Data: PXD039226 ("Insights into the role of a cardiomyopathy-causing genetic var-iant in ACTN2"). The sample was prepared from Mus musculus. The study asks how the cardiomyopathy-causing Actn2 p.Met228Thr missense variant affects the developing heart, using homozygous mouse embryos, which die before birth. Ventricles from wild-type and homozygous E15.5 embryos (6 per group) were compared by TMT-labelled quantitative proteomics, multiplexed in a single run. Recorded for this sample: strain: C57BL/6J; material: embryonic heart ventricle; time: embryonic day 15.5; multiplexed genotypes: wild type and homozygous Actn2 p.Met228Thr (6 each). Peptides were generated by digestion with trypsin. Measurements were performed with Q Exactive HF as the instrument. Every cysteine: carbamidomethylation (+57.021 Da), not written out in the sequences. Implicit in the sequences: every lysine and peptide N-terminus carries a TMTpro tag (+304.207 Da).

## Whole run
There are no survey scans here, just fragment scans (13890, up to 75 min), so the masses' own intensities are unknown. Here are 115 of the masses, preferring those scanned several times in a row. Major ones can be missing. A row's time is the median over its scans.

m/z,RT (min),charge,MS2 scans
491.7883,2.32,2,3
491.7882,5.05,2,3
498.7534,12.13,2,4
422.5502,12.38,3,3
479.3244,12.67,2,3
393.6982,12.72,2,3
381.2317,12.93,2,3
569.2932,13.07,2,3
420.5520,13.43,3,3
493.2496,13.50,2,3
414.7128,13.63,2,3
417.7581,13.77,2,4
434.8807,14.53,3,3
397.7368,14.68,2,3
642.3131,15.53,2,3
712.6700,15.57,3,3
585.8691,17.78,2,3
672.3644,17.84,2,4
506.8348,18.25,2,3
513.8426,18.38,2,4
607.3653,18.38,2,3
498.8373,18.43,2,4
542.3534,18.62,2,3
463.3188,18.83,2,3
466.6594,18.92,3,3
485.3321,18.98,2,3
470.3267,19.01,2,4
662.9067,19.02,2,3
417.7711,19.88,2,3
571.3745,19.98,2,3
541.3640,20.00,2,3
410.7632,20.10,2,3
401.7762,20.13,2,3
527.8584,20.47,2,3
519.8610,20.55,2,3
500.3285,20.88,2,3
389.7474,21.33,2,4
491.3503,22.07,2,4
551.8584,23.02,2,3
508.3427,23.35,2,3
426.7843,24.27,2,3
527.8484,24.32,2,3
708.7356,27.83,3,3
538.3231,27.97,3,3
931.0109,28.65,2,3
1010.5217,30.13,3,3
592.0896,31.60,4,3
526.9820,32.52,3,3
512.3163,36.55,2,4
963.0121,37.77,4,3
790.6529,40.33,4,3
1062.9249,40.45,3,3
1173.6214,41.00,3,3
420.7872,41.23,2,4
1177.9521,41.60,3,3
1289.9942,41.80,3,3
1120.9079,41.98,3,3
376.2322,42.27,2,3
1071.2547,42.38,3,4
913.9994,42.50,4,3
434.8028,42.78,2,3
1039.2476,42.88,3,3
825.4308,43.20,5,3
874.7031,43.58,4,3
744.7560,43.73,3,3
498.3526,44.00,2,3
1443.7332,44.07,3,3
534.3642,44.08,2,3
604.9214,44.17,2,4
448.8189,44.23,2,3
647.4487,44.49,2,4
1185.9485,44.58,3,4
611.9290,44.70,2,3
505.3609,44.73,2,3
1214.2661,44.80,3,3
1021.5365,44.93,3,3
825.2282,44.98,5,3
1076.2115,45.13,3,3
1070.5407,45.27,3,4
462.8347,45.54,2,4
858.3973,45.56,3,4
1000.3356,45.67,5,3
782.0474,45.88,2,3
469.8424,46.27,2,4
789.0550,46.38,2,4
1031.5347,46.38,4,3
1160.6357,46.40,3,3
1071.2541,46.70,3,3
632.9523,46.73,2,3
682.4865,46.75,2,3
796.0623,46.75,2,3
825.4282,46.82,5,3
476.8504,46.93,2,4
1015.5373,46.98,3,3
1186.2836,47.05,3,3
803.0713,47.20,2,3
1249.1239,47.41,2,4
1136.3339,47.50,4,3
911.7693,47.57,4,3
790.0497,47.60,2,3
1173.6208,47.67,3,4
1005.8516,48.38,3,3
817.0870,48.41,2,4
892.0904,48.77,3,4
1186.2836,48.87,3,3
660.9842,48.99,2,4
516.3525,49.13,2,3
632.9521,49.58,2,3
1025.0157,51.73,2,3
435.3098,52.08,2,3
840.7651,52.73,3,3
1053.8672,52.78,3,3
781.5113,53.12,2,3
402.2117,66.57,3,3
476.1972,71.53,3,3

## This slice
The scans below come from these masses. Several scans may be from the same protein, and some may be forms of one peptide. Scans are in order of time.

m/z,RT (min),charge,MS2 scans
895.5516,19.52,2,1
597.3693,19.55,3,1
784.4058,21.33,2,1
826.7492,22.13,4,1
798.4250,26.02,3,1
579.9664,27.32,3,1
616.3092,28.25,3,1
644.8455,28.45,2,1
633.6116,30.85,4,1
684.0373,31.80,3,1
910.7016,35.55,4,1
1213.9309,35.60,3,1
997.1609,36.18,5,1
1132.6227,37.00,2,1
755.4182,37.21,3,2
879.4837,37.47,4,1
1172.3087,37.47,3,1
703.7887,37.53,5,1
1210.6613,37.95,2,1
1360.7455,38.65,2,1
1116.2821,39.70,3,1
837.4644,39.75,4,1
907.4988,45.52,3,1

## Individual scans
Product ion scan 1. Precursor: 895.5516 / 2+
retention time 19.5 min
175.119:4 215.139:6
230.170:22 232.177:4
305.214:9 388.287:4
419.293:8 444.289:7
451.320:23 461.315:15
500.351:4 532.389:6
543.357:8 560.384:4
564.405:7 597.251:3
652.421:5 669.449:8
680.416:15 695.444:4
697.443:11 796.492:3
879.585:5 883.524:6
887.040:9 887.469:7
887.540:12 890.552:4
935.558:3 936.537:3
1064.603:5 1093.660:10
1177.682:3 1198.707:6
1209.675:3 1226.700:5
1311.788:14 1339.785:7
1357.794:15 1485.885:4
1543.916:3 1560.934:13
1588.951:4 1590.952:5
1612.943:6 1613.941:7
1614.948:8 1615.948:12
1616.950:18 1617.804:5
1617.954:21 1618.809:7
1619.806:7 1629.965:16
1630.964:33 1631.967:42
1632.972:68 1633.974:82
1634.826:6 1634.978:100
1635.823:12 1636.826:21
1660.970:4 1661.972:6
What each peak is: 451.320: y1, 680.416: b3-17, 461.315: b1, 1311.788: y9-18, 887.540: prec-17^2+ 13C, 697.443: b3, 1093.660: y7, 305.214: whole tag, 887.040: prec-17^2+, 543.357: b2-17, 669.449: a3, 564.405: y2, 1339.785: b9, 532.389: a2, 883.524: y5, 1198.707: a8, 1226.700: b8, 890.552: b5-17, 695.444: y3, 560.384: b2, 1209.675: b8-17, 796.492: y4
Top hit: RVHPISTMIK [firm]

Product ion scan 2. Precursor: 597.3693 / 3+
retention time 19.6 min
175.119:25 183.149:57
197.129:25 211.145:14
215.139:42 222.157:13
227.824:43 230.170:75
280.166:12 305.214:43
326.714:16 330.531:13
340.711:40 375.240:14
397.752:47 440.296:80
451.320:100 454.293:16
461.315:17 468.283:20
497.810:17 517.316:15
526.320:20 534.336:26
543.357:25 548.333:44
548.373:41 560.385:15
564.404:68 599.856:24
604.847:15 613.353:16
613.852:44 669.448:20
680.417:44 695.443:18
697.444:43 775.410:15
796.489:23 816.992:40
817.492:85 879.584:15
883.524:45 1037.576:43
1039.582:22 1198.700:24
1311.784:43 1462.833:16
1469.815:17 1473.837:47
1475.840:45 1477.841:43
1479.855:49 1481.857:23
The same neutral mass as scan 1, in a different charge state and at about the same time. Recurring here: that scan's b1, b2, b3, y1, y2, y3, y4 and y5.
What each peak is: 451.320: y1, 564.404: y2, 397.752: b4^2+, 883.524: y5, 613.852: b8^2+, 548.333: b7^2+, 680.417: b3-17, 697.444: b3, 1311.784: y9-18, 305.214: whole tag, 340.711: b3-17^2+, 543.357: b2-17, 796.489: y4, 669.448: a3, 695.443: y3, 497.810: b6^2+, 461.315: b1, 454.293: b5^2+, 604.847: b8-18^2+, 560.385: b2
Top hit: RVHPISTMIK [firm]

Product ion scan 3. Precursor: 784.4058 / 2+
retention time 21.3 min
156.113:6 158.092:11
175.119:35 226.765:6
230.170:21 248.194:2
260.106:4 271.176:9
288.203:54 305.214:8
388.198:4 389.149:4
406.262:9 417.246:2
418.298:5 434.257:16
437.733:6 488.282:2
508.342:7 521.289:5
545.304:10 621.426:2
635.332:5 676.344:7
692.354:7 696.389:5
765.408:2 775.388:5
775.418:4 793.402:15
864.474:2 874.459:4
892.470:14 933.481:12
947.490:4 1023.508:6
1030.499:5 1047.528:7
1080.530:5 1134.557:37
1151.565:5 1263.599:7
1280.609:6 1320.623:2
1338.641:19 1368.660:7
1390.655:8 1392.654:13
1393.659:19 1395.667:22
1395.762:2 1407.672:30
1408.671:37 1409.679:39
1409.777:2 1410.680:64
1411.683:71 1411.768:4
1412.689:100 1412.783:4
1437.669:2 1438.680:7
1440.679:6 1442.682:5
What each peak is: 288.203: y2, 1134.557: y11, 175.119: y1, 434.257: b1, 793.402: b5, 892.470: b6, 933.481: y9, 158.092: y1-17, 545.304: y5, 406.262: a1, 271.176: y2-17, 305.214: whole tag, 676.344: y6, 1047.528: y10, 692.354: b4, 1023.508: b7, 1280.609: b10, 635.332: b3, 1080.530: b8, 1030.499: y10-17, 521.289: b2, 1151.565: b9, 389.149: internal MGAE, 260.106: internal MGA, 874.459: b6-18, 775.418: y7, 417.246: y3, 765.408: a5, 488.282: y4, 864.474: a6
Top hit: ESNGTVMGAELR [firm]

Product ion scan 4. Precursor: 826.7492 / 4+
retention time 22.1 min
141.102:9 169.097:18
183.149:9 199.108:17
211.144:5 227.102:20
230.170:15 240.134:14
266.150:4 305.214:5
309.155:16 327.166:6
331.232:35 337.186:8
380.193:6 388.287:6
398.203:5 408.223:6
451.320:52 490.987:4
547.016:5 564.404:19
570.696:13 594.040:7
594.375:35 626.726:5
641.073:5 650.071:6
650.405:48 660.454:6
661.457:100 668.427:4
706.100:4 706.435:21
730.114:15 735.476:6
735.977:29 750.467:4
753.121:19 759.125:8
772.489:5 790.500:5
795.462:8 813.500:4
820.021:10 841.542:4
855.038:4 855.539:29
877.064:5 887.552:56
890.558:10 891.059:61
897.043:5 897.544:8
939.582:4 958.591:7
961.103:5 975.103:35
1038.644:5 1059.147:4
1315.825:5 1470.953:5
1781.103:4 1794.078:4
What each peak is: 661.457: y3, 891.059: b9^2+, 887.552: y5, 451.320: y1, 650.405: b11^3+, 975.103: b11^2+, 331.232: y3^2+, 594.375: b9^3+, 855.539: b8^2+, 735.977: b5^2+, 706.435: b13^3+, 227.102: internal PE, 564.404: y2, 169.097: internal PA, 199.108: internal PE-28, 730.114: b14^3+, 240.134: internal PAA, 570.696: b8^3+, 820.021: b7^2+, 141.102: internal PA-28, 183.149: internal PL-28, 759.125: b15^3+, 337.186: internal APAP, 958.591: y6, 327.166: internal PAAS, 408.223: internal PAAAP, 772.489: y4-18, 1470.953: b5, 398.203: internal PAASA, 790.500: y4, 305.214: whole tag, 211.144: internal PL, 626.726: b10^3+, 1038.644: b4, 547.016: b7^3+, 939.582: b10^2+, 490.987: b5^3+, 1781.103: b9, 1059.147: b13^2+, 266.150: internal PAP
Top hit: KETAKPAAAPAPAASAAPEPLK [firm]

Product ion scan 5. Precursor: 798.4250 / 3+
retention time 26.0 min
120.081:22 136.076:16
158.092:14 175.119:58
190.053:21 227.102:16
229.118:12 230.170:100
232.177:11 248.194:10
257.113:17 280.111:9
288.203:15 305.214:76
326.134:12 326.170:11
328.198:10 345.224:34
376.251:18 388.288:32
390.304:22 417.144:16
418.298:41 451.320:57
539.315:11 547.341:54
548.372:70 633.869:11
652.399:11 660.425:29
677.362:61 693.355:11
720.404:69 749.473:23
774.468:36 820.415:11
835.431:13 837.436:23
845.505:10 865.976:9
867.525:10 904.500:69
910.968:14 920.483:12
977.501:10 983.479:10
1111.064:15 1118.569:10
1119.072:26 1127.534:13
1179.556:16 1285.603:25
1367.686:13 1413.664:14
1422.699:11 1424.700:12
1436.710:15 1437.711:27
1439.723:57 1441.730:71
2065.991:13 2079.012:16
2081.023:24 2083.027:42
What each peak is: 305.214: whole tag, 720.404: y6, 175.119: y1, 345.224: y3, 1285.603: y11, 837.436: b9^2+, 120.081: immonium F, 136.076: immonium Y, 288.203: y2, 1413.664: y12, 158.092: y1-17, 910.968: b10^2+, 1127.534: y9, 835.431: y7, 633.869: b6^2+, 328.198: y3-17
Top hit: NKEQGTYEDFVEGLR [firm]

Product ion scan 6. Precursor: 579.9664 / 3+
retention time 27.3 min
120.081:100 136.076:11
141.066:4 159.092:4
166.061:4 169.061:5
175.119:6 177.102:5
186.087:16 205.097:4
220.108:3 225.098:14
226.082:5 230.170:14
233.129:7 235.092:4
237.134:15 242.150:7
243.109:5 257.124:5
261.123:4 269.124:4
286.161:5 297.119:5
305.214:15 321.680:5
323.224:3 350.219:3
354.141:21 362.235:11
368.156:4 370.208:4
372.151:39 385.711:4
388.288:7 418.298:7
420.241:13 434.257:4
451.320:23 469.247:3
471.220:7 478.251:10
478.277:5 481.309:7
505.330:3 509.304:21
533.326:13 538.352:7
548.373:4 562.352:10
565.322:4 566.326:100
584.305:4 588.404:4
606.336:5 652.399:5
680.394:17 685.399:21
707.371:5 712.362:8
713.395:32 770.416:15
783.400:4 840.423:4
What each peak is: 120.081: immonium F, 566.326: b3, 372.151: y3, 713.395: b4, 685.399: a4, 354.141: y3-18, 509.304: b2, 186.087: internal GQ, 770.416: b5, 237.134: internal VH, 305.214: whole tag, 225.098: internal HS, 362.235: b1, 712.362: y7, 242.150: internal GAL, 471.220: y4, 481.309: a2, 257.124: internal QGA, 177.102: internal FG-28, 243.109: internal GQG, 205.097: internal FG, 584.305: y5, 840.423: y9, 235.092: y2, 783.400: y8, 350.219: internal LVH
Top hit: GFGFGQGAGALVHSE [firm]

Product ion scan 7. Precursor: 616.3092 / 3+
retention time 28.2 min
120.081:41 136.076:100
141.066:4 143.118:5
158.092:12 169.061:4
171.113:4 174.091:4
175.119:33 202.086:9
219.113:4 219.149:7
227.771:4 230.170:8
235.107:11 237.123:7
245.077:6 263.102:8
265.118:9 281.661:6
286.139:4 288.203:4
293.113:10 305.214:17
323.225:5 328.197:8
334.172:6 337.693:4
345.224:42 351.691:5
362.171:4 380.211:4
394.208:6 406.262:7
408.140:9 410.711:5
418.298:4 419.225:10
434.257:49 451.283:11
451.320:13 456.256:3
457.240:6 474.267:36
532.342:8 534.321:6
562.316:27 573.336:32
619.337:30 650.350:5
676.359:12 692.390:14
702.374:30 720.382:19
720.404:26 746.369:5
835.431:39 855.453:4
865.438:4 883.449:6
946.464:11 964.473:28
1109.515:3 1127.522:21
Against scan 5, the neutral mass is about 546.35 Da lighter. Shared peaks include scan 5's y1, y2, y3, y6 and y7.
What each peak is: 136.076: immonium Y, 434.257: b1, 345.224: y3, 120.081: immonium F, 835.431: y7, 474.267: y4, 175.119: y1, 573.336: y5, 702.374: b4-18, 619.337: b3, 964.473: y8, 562.316: b2, 720.404: y6, 1127.522: b7, 720.382: b4, 305.214: whole tag, 692.390: a4, 158.092: y1-17, 946.464: y8-18, 235.107: internal DF-28, 293.113: internal YE, 408.140: internal YED, 265.118: internal TY, 263.102: internal DF, 328.197: y3-17, 237.123: internal TY-28, 406.262: a1, 883.449: b5, 457.240: y4-17, 534.321: a2, 245.077: internal ED, 143.118: internal GL-28, 855.453: a5, 865.438: b5-18, 288.203: y2, 286.139: internal VEG, 362.171: internal DFV, 171.113: internal GL, 456.256: y4-18, 1109.515: b7-18
Top hit: EQGTYEDFVEGLR [firm]

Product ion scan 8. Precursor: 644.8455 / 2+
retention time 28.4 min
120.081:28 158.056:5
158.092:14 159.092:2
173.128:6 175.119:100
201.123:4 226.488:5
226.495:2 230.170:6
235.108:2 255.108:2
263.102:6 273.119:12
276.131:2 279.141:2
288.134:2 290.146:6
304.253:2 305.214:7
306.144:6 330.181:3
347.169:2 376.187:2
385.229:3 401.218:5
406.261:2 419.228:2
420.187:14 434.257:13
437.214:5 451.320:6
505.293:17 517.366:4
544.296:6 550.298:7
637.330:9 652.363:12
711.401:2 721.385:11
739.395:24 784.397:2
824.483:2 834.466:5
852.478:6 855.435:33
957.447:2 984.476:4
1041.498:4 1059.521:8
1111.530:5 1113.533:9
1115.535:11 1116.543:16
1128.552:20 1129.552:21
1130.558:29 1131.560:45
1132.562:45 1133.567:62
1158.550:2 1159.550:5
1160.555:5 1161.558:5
What each peak is: 175.119: y1, 855.435: y7, 120.081: immonium F, 739.395: b4, 505.293: b2, 420.187: y3-17, 158.092: y1-17, 434.257: b1, 273.119: y2-17, 652.363: b3, 721.385: b4-18, 637.330: y5, 305.214: whole tag, 550.298: y4, 173.128: internal SL-28, 852.478: b5, 290.146: y2, 263.102: internal FD, 306.144: internal AFS, 437.214: y3, 834.466: b5-18, 201.123: internal SL, 288.134: internal AFS-18, 406.261: a1, 824.483: a5, 376.187: internal LFD, 711.401: a4, 784.397: y6, 235.108: internal FS, 419.228: internal AFSL
Top hit: EAFSLFDR [firm]

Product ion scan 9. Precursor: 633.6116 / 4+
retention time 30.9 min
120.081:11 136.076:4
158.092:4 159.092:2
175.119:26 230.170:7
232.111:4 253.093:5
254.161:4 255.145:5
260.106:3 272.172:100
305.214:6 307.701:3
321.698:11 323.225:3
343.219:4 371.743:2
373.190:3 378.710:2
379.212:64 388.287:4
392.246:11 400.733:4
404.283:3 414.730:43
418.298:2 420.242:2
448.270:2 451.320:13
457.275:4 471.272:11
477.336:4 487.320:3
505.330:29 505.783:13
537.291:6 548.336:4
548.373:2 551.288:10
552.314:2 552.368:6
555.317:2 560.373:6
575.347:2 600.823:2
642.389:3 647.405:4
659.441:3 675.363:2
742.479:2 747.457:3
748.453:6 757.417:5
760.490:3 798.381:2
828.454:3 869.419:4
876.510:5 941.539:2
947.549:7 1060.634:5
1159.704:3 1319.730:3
What each peak is: 272.172: y2, 379.212: b4^2+, 414.730: b5^2+, 505.330: b2, 175.119: y1, 321.698: b3^2+, 471.272: b6^2+, 392.246: b1, 551.288: b7^2+, 305.214: whole tag, 748.453: internal TVKD, 255.145: y2-17, 253.093: internal HD, 757.417: b4, 477.336: a2, 232.111: internal CV-28, 647.405: internal VKD, 548.336: internal KD, 254.161: y2-18, 158.092: y1-17, 487.320: b2-18, 828.454: b5, 642.389: b3, 373.190: internal LCV, 260.106: internal CV, 941.539: b6, 600.823: b8^2+
Top hit: SLHDALCVLAQTVKDPR [firm]

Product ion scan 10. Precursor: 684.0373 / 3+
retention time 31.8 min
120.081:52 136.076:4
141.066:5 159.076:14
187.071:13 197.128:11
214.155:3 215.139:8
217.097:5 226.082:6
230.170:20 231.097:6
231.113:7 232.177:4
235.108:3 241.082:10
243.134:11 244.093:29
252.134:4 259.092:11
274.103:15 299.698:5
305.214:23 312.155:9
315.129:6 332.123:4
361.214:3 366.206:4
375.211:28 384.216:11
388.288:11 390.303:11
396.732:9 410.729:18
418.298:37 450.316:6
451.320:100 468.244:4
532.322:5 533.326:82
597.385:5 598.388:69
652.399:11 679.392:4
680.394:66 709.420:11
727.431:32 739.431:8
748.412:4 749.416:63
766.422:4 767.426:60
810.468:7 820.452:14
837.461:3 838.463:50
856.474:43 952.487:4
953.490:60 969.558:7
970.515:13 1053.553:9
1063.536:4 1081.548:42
What each peak is: 451.320: y1, 533.326: b2, 598.388: y2, 680.394: b3, 749.416: b4-18, 953.490: b6, 767.426: b4, 120.081: immonium F, 838.463: b5, 856.474: y4, 1081.548: b7, 418.298: b1, 727.431: y3, 244.093: internal DQ, 305.214: whole tag, 274.103: internal SAD, 820.452: b5-18, 159.076: internal SA, 187.071: internal AD, 243.134: internal IE, 390.303: a1, 652.399: a3, 709.420: y3-18, 259.092: internal EE, 241.082: internal EE-18, 1053.553: a7, 215.139: internal IE-28, 739.431: a4, 969.558: y5, 810.468: a5, 315.129: internal ADQ, 231.097: internal EE-28, 217.097: internal FS-18, 299.698: y2^2+, 141.066: internal SA-18, 1063.536: b7-18, 235.108: internal FS
Top hit: IDFSADQIEEFK [firm]

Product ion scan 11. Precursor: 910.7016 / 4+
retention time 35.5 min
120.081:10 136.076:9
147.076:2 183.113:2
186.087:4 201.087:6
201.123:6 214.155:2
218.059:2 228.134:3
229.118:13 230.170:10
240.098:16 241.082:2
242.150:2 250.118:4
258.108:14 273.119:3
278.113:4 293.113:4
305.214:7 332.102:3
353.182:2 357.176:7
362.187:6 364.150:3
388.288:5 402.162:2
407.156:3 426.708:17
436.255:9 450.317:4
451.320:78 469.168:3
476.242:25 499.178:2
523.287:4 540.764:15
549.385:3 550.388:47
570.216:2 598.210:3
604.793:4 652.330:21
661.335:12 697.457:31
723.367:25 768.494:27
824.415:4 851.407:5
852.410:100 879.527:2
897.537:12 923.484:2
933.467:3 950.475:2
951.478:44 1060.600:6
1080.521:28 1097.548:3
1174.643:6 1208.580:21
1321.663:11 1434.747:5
What each peak is: 852.410: b5, 451.320: y1, 550.388: y2, 951.478: b6, 697.457: y3, 1080.521: b7, 768.494: y4, 723.367: b4, 652.330: b3, 1208.580: b8, 240.098: internal EQ-18, 258.108: internal EQ, 229.118: internal EV, 897.537: y5, 1321.663: b9, 120.081: immonium F, 136.076: immonium Y, 436.255: b1, 305.214: whole tag, 357.176: internal VEQ, 201.087: internal EA, 1174.643: y7, 201.123: internal LS, 1060.600: y6, 1434.747: b10, 293.113: internal YE, 824.415: a5, 523.287: b2, 250.118: internal NY-28, 186.087: internal GQ, 278.113: internal NY, 407.156: internal NYE, 364.150: internal YEA, 933.467: b6-18, 228.134: internal IN, 273.119: internal SGQ, 332.102: internal NGC, 879.527: y5-18, 402.162: internal SGQE, 242.150: internal QL, 218.059: internal GC, 183.113: internal LS-18, 923.484: a6, 214.155: internal QL-28
Top hit: MSEAEVEQLLSGQEDANGCINYEAFVK [firm]

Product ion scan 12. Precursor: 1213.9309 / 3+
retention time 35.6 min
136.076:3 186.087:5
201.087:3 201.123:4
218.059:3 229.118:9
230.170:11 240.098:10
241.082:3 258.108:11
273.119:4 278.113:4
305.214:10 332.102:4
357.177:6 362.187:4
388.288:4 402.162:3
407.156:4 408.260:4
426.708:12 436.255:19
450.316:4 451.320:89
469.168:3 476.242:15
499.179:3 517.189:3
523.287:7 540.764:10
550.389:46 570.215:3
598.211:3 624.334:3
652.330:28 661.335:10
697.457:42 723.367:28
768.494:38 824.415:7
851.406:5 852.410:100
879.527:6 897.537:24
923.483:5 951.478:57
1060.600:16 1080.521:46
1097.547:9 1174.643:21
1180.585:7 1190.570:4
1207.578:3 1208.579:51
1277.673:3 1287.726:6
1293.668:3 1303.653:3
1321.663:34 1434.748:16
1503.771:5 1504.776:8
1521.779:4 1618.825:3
The same neutral mass as scan 11, at another charge and at about the same time. Recurring here: scan 11's b10, y1, y2, y3, y4, y5, y6 and y7.
What each peak is: 852.410: b5, 451.320: y1, 951.478: b6, 1208.579: b8, 1080.521: b7, 550.389: y2, 697.457: y3, 768.494: y4, 1321.663: b9, 723.367: b4, 652.330: b3, 897.537: y5, 1174.643: y7, 436.255: b1, 1434.748: b10, 1060.600: y6, 258.108: internal EQ, 240.098: internal EQ-18, 305.214: whole tag, 229.118: internal EV, 1504.776: y10, 824.415: a5, 523.287: b2, 1180.585: a8, 1287.726: y8, 879.527: y5-18, 357.177: internal VEQ, 186.087: internal GQ, 923.483: a6, 1503.771: b11-18, 1521.779: b11, 278.113: internal NY, 201.123: internal LS, 273.119: internal SGQ, 408.260: a1, 332.102: internal NGC, 1190.570: b8-18, 407.156: internal NYE, 218.059: internal GC, 624.334: a3, 201.087: internal EA, 1618.825: y11, 402.162: internal SGQE, 136.076: immonium Y, 1293.668: a9, 1303.653: b9-18
Top hit: MSEAEVEQLLSGQEDANGCINYEAFVK [firm]

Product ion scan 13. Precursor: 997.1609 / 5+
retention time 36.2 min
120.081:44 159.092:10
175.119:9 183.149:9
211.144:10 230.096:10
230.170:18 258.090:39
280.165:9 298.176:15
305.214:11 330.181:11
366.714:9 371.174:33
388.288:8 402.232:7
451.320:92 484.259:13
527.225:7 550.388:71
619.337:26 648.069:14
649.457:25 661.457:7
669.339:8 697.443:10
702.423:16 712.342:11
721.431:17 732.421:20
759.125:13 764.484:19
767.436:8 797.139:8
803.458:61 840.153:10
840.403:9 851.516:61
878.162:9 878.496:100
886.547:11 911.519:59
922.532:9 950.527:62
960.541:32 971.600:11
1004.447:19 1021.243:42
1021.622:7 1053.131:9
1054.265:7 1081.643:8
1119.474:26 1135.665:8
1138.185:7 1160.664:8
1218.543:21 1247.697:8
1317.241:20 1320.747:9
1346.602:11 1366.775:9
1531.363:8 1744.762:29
What each peak is: 878.496: b18^3+, 451.320: y1, 550.388: y2, 851.516: y5, 911.519: b19^3+, 120.081: immonium F, 258.090: internal PC, 371.174: internal PCI, 960.541: b20^3+, 649.457: y3, 1317.241: b18^2+, 764.484: y4, 721.431: b14^3+, 702.423: b13^3+, 298.176: internal PIS, 648.069: b12^3+, 759.125: b15^3+, 484.259: internal PCIL, 886.547: b10^2+, 305.214: whole tag, 971.600: b12^2+, 230.096: internal PC-28, 840.153: b17^3+, 211.144: internal PI, 697.443: b3, 280.165: internal PIS-18, 183.149: internal PI-28, 1053.131: b13^2+, 1320.747: y10, 1366.775: b19^2+, 1135.665: y8, 797.139: b16^3+, 1531.363: b22-18^2+, 669.339: internal PCILGQ, 1081.643: b14^2+, 1138.185: b15^2+, 1021.622: y7
Top hit: RVHPISTMIKGLYGINEDVFLSVPCILGQNGISDVVK [firm]

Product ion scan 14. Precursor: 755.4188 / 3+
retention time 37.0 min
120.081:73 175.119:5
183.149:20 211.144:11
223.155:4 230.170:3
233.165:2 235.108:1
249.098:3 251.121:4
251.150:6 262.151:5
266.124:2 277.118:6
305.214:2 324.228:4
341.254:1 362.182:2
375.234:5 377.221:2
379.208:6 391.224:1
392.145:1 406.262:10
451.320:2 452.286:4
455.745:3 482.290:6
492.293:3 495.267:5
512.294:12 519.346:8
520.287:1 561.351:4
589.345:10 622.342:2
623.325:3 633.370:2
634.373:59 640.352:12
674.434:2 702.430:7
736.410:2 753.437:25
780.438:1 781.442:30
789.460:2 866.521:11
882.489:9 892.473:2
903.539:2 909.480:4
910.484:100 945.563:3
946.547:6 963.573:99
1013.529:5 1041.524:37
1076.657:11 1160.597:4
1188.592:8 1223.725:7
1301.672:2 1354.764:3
What each peak is: 910.484: b5, 963.573: y8, 120.081: immonium F, 634.373: b3, 1041.524: b6, 781.442: b4, 753.437: y6, 183.149: internal LP-28, 512.294: y4, 640.352: y5, 211.144: internal LP, 1076.657: y9, 866.521: y7, 589.345: internal PILQH, 406.262: b1, 882.489: a5, 519.346: b2, 1188.592: b7, 702.430: internal PILQHI, 1223.725: y10, 277.118: internal FE, 946.547: y8-17, 379.208: internal LQH, 482.290: y8^2+, 251.150: internal HI, 1013.529: a6, 262.151: y2, 175.119: y1, 375.234: y3, 495.267: y4-17, 452.286: internal PILQ, 1160.597: a7, 324.228: internal LPI, 223.155: internal HI-28, 945.563: y8-18, 492.293: internal ILQH, 1354.764: y11, 623.325: y5-17, 736.410: y6-17, 266.124: internal QH, 305.214: whole tag, 377.221: y6^2+, 1301.672: b8, 892.473: b5-18, 622.342: y5-18, 392.145: internal DFE
Top hit: TLDFEMFLPILQHISR [firm]

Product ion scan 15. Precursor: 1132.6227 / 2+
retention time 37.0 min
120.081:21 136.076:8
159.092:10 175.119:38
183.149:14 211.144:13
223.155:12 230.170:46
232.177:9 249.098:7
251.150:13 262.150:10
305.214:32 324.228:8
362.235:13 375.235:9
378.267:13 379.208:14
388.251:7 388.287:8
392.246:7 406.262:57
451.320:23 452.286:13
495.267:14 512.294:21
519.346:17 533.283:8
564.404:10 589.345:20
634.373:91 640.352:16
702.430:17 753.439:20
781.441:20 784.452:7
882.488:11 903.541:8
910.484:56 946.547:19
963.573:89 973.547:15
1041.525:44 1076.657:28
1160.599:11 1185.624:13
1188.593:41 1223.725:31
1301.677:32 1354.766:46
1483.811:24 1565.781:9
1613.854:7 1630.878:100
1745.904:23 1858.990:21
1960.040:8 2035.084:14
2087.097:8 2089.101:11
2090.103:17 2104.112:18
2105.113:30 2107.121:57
Same neutral mass as scan 14, at another charge and at about the same time. Recurring here: scan 14's y3, y4, y5, y6, y8, y9, y10 and y11.
What each peak is: 1630.878: y13, 634.373: b3, 963.573: y8, 406.262: b1, 910.484: b5, 1354.766: y11, 1041.525: b6, 1188.593: b7, 175.119: y1, 1301.677: b8, 305.214: whole tag, 1223.725: y10, 1076.657: y9, 1483.811: y12, 1745.904: y14, 120.081: immonium F, 512.294: y4, 1858.990: y15, 589.345: internal PILQH, 781.441: b4, 753.439: y6, 946.547: y8-17, 702.430: internal PILQHI, 519.346: b2, 640.352: y5, 183.149: internal LP-28, 379.208: internal LQH, 495.267: y4-17, 251.150: internal HI, 452.286: internal PILQ, 211.144: internal LP, 378.267: a1, 223.155: internal HI-28, 1160.599: a7, 882.488: a5, 262.150: y2, 375.235: y3, 324.228: internal LPI, 1613.854: y13-17
Top hit: TLDFEMFLPILQHISR [firm]

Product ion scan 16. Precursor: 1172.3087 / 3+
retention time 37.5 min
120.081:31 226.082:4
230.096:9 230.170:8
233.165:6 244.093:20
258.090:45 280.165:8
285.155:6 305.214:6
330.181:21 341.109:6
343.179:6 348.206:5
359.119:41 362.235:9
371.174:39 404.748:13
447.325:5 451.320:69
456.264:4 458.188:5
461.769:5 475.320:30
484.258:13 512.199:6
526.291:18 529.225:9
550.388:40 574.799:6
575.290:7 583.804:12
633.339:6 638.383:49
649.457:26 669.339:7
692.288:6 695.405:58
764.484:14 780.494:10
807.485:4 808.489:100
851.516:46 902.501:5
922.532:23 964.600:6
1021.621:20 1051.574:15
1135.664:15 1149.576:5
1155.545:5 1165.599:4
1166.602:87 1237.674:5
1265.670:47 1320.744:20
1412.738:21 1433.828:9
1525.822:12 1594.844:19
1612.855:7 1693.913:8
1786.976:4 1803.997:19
Compared with scan 13, the neutral mass is about 1466.86 Da lighter. The peaks in common include that scan's y1, y2, y3, y4, y5, y7, y8 and y10.
What each peak is: 808.489: b5, 1166.602: b8, 451.320: y1, 695.405: b4, 638.383: b3, 1265.670: b9, 851.516: y5, 258.090: internal PC, 359.119: internal NED, 550.388: y2, 371.174: internal PCI, 120.081: immonium F, 475.320: b2, 649.457: y3, 922.532: b6, 1412.738: b10, 1021.621: y7, 244.093: internal NE, 1320.744: y10, 1594.844: b12-18, 1803.997: y14, 1051.574: b7, 1135.664: y8, 764.484: y4, 484.258: internal PCIL, 1525.822: b11, 780.494: a5, 230.096: internal PC-28, 362.235: b1, 1433.828: y11, 1693.913: b13-18, 669.339: internal PCILGQ, 1612.855: b12, 305.214: whole tag, 285.155: internal GIN, 341.109: internal NED-18, 964.600: y6, 1237.674: a9, 1149.576: b8-17, 902.501: y14^2+, 447.325: a2, 458.188: internal NEDV, 226.082: internal NE-18, 1786.976: y14-17
Top hit: GLYGINEDVFLSVPCILGQNGISDVVK [firm]

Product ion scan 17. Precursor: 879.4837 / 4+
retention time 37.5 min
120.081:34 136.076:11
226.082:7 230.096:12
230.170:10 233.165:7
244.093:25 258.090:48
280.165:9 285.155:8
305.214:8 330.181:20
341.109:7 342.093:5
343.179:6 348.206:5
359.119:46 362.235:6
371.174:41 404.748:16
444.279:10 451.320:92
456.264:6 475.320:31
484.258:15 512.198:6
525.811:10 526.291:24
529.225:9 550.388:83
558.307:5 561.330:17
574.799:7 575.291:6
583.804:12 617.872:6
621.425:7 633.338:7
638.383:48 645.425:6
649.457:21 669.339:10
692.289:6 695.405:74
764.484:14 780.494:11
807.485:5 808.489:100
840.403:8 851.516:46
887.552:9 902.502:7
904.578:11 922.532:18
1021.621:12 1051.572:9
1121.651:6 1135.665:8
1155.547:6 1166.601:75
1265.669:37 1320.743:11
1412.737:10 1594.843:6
Same neutral mass as scan 16, at another charge and at about the same time. Recurring here: that scan's y2, y3, y4, y5, y7, y8, y10 and y14^2+.
What each peak is: 808.489: b5, 451.320: y1, 550.388: y2, 1166.601: b8, 695.405: b4, 638.383: b3, 258.090: internal PC, 359.119: internal NED, 851.516: y5, 371.174: internal PCI, 1265.669: b9, 120.081: immonium F, 475.320: b2, 244.093: internal NE, 649.457: y3, 922.532: b6, 484.258: internal PCIL, 764.484: y4, 1021.621: y7, 230.096: internal PC-28, 780.494: a5, 136.076: immonium Y, 1320.743: y10, 669.339: internal PCILGQ, 1412.737: b10, 1051.572: b7, 285.155: internal GIN, 305.214: whole tag, 1135.665: y8, 902.502: y14^2+, 341.109: internal NED-18, 226.082: internal NE-18, 362.235: b1, 1594.843: b12-18
Top hit: GLYGINEDVFLSVPCILGQNGISDVVK [firm]

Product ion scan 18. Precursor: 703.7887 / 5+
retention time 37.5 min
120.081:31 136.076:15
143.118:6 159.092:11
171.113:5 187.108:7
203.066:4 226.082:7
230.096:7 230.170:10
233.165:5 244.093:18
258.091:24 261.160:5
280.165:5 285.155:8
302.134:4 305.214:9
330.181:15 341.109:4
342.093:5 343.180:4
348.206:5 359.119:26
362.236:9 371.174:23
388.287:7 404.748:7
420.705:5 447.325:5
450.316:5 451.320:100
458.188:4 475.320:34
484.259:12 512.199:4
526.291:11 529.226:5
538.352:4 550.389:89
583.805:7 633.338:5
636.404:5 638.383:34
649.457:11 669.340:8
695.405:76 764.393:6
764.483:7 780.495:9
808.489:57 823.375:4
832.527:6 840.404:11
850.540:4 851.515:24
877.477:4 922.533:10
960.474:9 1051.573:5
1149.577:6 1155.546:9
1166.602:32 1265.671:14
The same neutral mass as scan 17, at another charge and at about the same time. Shared peaks include scan 17's b7, b8, b9, y1, y2, y3, y4 and y5.
What each peak is: 451.320: y1, 550.389: y2, 695.405: b4, 808.489: b5, 638.383: b3, 475.320: b2, 1166.602: b8, 120.081: immonium F, 359.119: internal NED, 258.091: internal PC, 851.515: y5, 371.174: internal PCI, 244.093: internal NE, 136.076: immonium Y, 1265.671: b9, 484.259: internal PCIL, 649.457: y3, 922.533: b6, 780.495: a5, 305.214: whole tag, 362.236: b1, 669.340: internal PCILGQ, 285.155: internal GIN, 764.483: y4, 230.096: internal PC-28, 187.108: internal SV, 226.082: internal NE-18, 143.118: internal GI-28, 1149.577: b8-17, 233.165: internal FL-28, 447.325: a2, 1051.573: b7, 171.113: internal GI, 261.160: internal FL, 302.134: internal SDV, 203.066: internal SD, 458.188: internal NEDV, 341.109: internal NED-18
Top hit: GLYGINEDVFLSVPCILGQNGISDVVK [firm]

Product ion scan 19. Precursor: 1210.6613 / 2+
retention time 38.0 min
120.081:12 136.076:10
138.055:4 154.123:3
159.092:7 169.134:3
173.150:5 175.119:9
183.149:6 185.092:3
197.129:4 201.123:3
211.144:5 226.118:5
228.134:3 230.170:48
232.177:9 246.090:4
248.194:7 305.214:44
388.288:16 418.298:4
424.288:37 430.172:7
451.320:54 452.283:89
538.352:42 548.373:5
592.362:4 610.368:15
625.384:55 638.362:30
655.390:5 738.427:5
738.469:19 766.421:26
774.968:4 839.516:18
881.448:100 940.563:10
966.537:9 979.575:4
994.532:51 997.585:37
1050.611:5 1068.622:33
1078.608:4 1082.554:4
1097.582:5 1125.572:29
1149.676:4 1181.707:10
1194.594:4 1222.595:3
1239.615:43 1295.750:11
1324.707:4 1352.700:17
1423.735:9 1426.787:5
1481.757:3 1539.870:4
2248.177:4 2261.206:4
What each peak is: 881.448: b4, 452.283: b1, 625.384: y3, 451.320: y1, 994.532: b5, 305.214: whole tag, 1239.615: b7, 538.352: y2, 997.585: y7, 424.288: a1, 1068.622: y8, 638.362: b2, 1125.572: b6, 766.421: b3, 738.469: y4, 839.516: y5, 1352.700: b8, 610.368: a2, 120.081: immonium F, 1295.750: y10, 1181.707: y9, 940.563: y6, 1423.735: b9, 966.537: a5, 159.092: immonium W, 430.172: internal WQD, 738.427: a3, 1426.787: y11, 1050.611: y8-18, 1097.582: a6, 979.575: y7-18, 1539.870: y12, 1324.707: a8, 246.090: internal MN, 201.123: internal LS, 228.134: internal NI, 1222.595: b7-17
Top hit: FWQDLMNIAGTTLSSK [firm]

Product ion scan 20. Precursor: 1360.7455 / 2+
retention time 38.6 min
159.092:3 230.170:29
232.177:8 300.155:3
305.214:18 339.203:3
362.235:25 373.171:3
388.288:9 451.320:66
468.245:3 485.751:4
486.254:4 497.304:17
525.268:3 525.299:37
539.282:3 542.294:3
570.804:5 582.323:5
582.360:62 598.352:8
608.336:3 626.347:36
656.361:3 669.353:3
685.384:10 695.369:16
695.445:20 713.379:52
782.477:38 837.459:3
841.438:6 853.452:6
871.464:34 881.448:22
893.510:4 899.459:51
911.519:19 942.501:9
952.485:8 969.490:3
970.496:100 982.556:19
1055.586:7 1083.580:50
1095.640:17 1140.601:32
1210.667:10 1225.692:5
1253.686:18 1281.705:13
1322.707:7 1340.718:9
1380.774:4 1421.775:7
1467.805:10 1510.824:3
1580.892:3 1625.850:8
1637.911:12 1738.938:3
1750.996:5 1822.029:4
What each peak is: 970.496: b6, 451.320: y1, 582.360: y2, 713.379: b4, 899.459: b5, 1083.580: b7, 782.477: y4, 525.299: b2, 626.347: b3, 871.464: a5, 1140.601: b8, 362.235: b1, 881.448: b5-18, 695.445: y3, 982.556: y6, 911.519: y5, 305.214: whole tag, 1253.686: b9, 1095.640: y7, 497.304: a2, 695.369: b4-18, 1281.705: y9, 1637.911: y13, 685.384: a4, 1210.667: y8, 1467.805: y11, 942.501: a6, 1340.718: b10, 952.485: b6-18, 598.352: a3, 1625.850: b13, 1055.586: a7, 1421.775: b11-18, 1322.707: b10-18, 1225.692: a9, 1750.996: y14, 893.510: y5-18, 1822.029: y15, 1380.774: y10, 373.171: internal SVAD, 159.092: immonium W, 608.336: b3-18, 300.155: internal ADL, 1510.824: b12, 1738.938: b14, 1580.892: y12
Top hit: GYTSWAIGLSVADLAESIMK [firm]

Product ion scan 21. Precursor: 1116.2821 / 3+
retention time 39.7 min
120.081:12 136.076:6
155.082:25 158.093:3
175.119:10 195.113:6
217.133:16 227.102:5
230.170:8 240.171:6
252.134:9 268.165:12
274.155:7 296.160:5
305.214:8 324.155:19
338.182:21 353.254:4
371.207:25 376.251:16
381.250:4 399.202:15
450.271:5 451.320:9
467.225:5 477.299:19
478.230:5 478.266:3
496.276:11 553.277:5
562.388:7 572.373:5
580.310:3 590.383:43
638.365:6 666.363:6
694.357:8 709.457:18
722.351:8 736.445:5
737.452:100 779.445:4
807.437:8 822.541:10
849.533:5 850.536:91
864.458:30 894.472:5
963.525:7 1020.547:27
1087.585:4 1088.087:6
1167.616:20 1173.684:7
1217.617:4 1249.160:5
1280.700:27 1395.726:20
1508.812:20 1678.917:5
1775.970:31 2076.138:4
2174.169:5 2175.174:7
What each peak is: 737.452: b4, 850.536: b5, 590.383: b3, 1775.970: y17, 864.458: y8, 1020.547: y10, 1280.700: y12, 155.082: internal PG, 338.182: y2, 1167.616: y11, 1508.812: y14, 1395.726: y13, 324.155: internal PPE, 477.299: b2, 709.457: a4, 376.251: b1, 399.202: internal PGPF, 268.165: internal PGI, 120.081: immonium F, 496.276: internal PGIID, 175.119: y1, 822.541: a5, 252.134: internal PGP, 305.214: whole tag, 807.437: y7, 963.525: y9, 1173.684: b8, 562.388: a3, 2175.174: y21 13C, 1088.087: y21^2+ 13C, 195.113: internal PP, 136.076: immonium Y, 572.373: b3-18, 478.230: internal PPEPG, 227.102: internal PE, 1249.160: y24^2+, 553.277: internal PGPFPG, 467.225: y3, 2174.169: y21, 1678.917: y16, 1087.585: y21^2+, 381.250: internal PGII, 158.093: y1-17, 580.310: y4
Top hit: ATLFLPPEPGPFPGIIDLFGVGGGLLEYR [firm]

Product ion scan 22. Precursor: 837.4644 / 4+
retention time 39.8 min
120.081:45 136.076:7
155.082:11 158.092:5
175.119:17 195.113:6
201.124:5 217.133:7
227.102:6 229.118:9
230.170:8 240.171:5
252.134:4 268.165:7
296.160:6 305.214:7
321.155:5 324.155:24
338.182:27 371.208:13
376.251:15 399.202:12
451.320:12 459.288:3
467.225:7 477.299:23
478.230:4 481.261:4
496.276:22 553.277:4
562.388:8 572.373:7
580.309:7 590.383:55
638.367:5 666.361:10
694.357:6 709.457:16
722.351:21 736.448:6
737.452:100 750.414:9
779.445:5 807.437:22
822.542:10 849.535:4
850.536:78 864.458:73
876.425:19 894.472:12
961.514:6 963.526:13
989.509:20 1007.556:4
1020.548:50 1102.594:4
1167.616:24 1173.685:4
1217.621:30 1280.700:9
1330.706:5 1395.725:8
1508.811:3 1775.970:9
The same neutral mass as scan 21, in a different charge state and at about the same time. Shared peaks include scan 21's y8, y9, y10, y11, y12, y13, y14 and y17.
What each peak is: 737.452: b4, 850.536: b5, 864.458: y8, 590.383: b3, 1020.548: y10, 120.081: immonium F, 338.182: y2, 1167.616: y11, 324.155: internal PPE, 477.299: b2, 807.437: y7, 496.276: internal PGIID, 175.119: y1, 709.457: a4, 376.251: b1, 963.526: y9, 399.202: internal PGPF, 155.082: internal PG, 822.542: a5, 1280.700: y12, 1775.970: y17, 229.118: internal ID, 750.414: y6, 1395.725: y13, 562.388: a3, 467.225: y3, 572.373: b3-18, 580.309: y4, 136.076: immonium Y, 268.165: internal PGI, 305.214: whole tag, 227.102: internal PE, 195.113: internal PP, 201.124: internal ID-28, 158.092: y1-17, 321.155: y2-17, 478.230: internal PPEPG, 553.277: internal PGPFPG, 1173.685: b8, 252.134: internal PGP, 459.288: b2-18, 1508.811: y14
Top hit: ATLFLPPEPGPFPGIIDLFGVGGGLLEYR [firm]

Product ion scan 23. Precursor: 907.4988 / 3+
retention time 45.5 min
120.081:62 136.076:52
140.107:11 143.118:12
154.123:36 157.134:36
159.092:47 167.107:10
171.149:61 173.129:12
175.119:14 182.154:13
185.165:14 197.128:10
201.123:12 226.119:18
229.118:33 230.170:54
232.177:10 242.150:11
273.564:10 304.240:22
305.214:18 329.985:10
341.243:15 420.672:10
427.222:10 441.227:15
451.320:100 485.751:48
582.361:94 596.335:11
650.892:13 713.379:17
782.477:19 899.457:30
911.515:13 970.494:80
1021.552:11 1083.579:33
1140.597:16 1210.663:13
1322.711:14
The same neutral mass as scan 20, in a different charge state, but 7 min later. The peaks in common include scan 20's b6, b7, b8, y1, y2, y4, y5 and y8.
What each peak is: 451.320: y1, 582.361: y2, 970.494: b6, 136.076: immonium Y, 159.092: immonium W, 229.118: internal DL, 1083.579: b7, 899.457: b5, 782.477: y4, 305.214: whole tag, 713.379: b4, 1140.597: b8, 1322.711: b10-18, 911.515: y5, 1210.663: y8, 201.123: internal LS, 173.129: internal LS-28, 242.150: internal AIG
Top hit: GYTSWAIGLSVADLAESIMK [firm]

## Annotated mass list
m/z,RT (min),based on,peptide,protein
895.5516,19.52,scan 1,RVHPISTMIK,Ldha
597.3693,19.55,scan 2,RVHPISTMIK,Ldha
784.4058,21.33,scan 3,ESNGTVMGAELR,Myl4
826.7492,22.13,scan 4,KETAKPAAAPAPAASAAPEPLK,a variant or close relative of Myl4
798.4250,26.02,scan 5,NKEQGTYEDFVEGLR,Myl4
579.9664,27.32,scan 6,GFGFGQGAGALVHSE,Csrp1
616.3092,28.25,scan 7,EQGTYEDFVEGLR,Myl4
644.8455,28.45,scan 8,EAFSLFDR,Myl4
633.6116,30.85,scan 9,SLHDALCVLAQTVKDPR,Cct2
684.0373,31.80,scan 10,IDFSADQIEEFK,Myl4
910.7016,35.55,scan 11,MSEAEVEQLLSGQEDANGCINYEAFVK,Myl4
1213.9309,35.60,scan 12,MSEAEVEQLLSGQEDANGCINYEAFVK,Myl4
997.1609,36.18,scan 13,RVHPISTMIKGLYGINEDVFLSVPCILGQNGISDVVK,Ldha
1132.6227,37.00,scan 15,TLDFEMFLPILQHISR,Myl4
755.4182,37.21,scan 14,TLDFEMFLPILQHISR,Myl4
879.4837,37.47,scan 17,GLYGINEDVFLSVPCILGQNGISDVVK,Ldha
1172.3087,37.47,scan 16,GLYGINEDVFLSVPCILGQNGISDVVK,Ldha
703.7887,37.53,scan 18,GLYGINEDVFLSVPCILGQNGISDVVK,Ldha
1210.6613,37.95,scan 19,FWQDLMNIAGTTLSSK,Cct2
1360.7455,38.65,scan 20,GYTSWAIGLSVADLAESIMK,Ldha
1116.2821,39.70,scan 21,ATLFLPPEPGPFPGIIDLFGVGGGLLEYR,Acot1 (or a close relative)
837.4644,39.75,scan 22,ATLFLPPEPGPFPGIIDLFGVGGGLLEYR,Acot1 (or a close relative)
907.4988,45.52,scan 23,GYTSWAIGLSVADLAESIMK,Ldha

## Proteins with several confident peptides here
- Scans 1, 2, 13, 16, 17, 18, 20 and 23: 4 peptides of L-lactate dehydrogenase A chain (Ldha, P06151). These scans cover residues 246-265 and 269-305 of its 332 residues.
- Scans 3, 4, 5, 7, 8, 10, 11, 12, 14 and 15: 8 peptides of Myosin light chain 4 (Myl4, P09541) or of its close relatives.
- Scans 9 and 19: 2 peptides of T-complex protein 1 subunit beta (Cct2, P80314). These scans cover residues 155-170 and 389-405 of its 535 residues.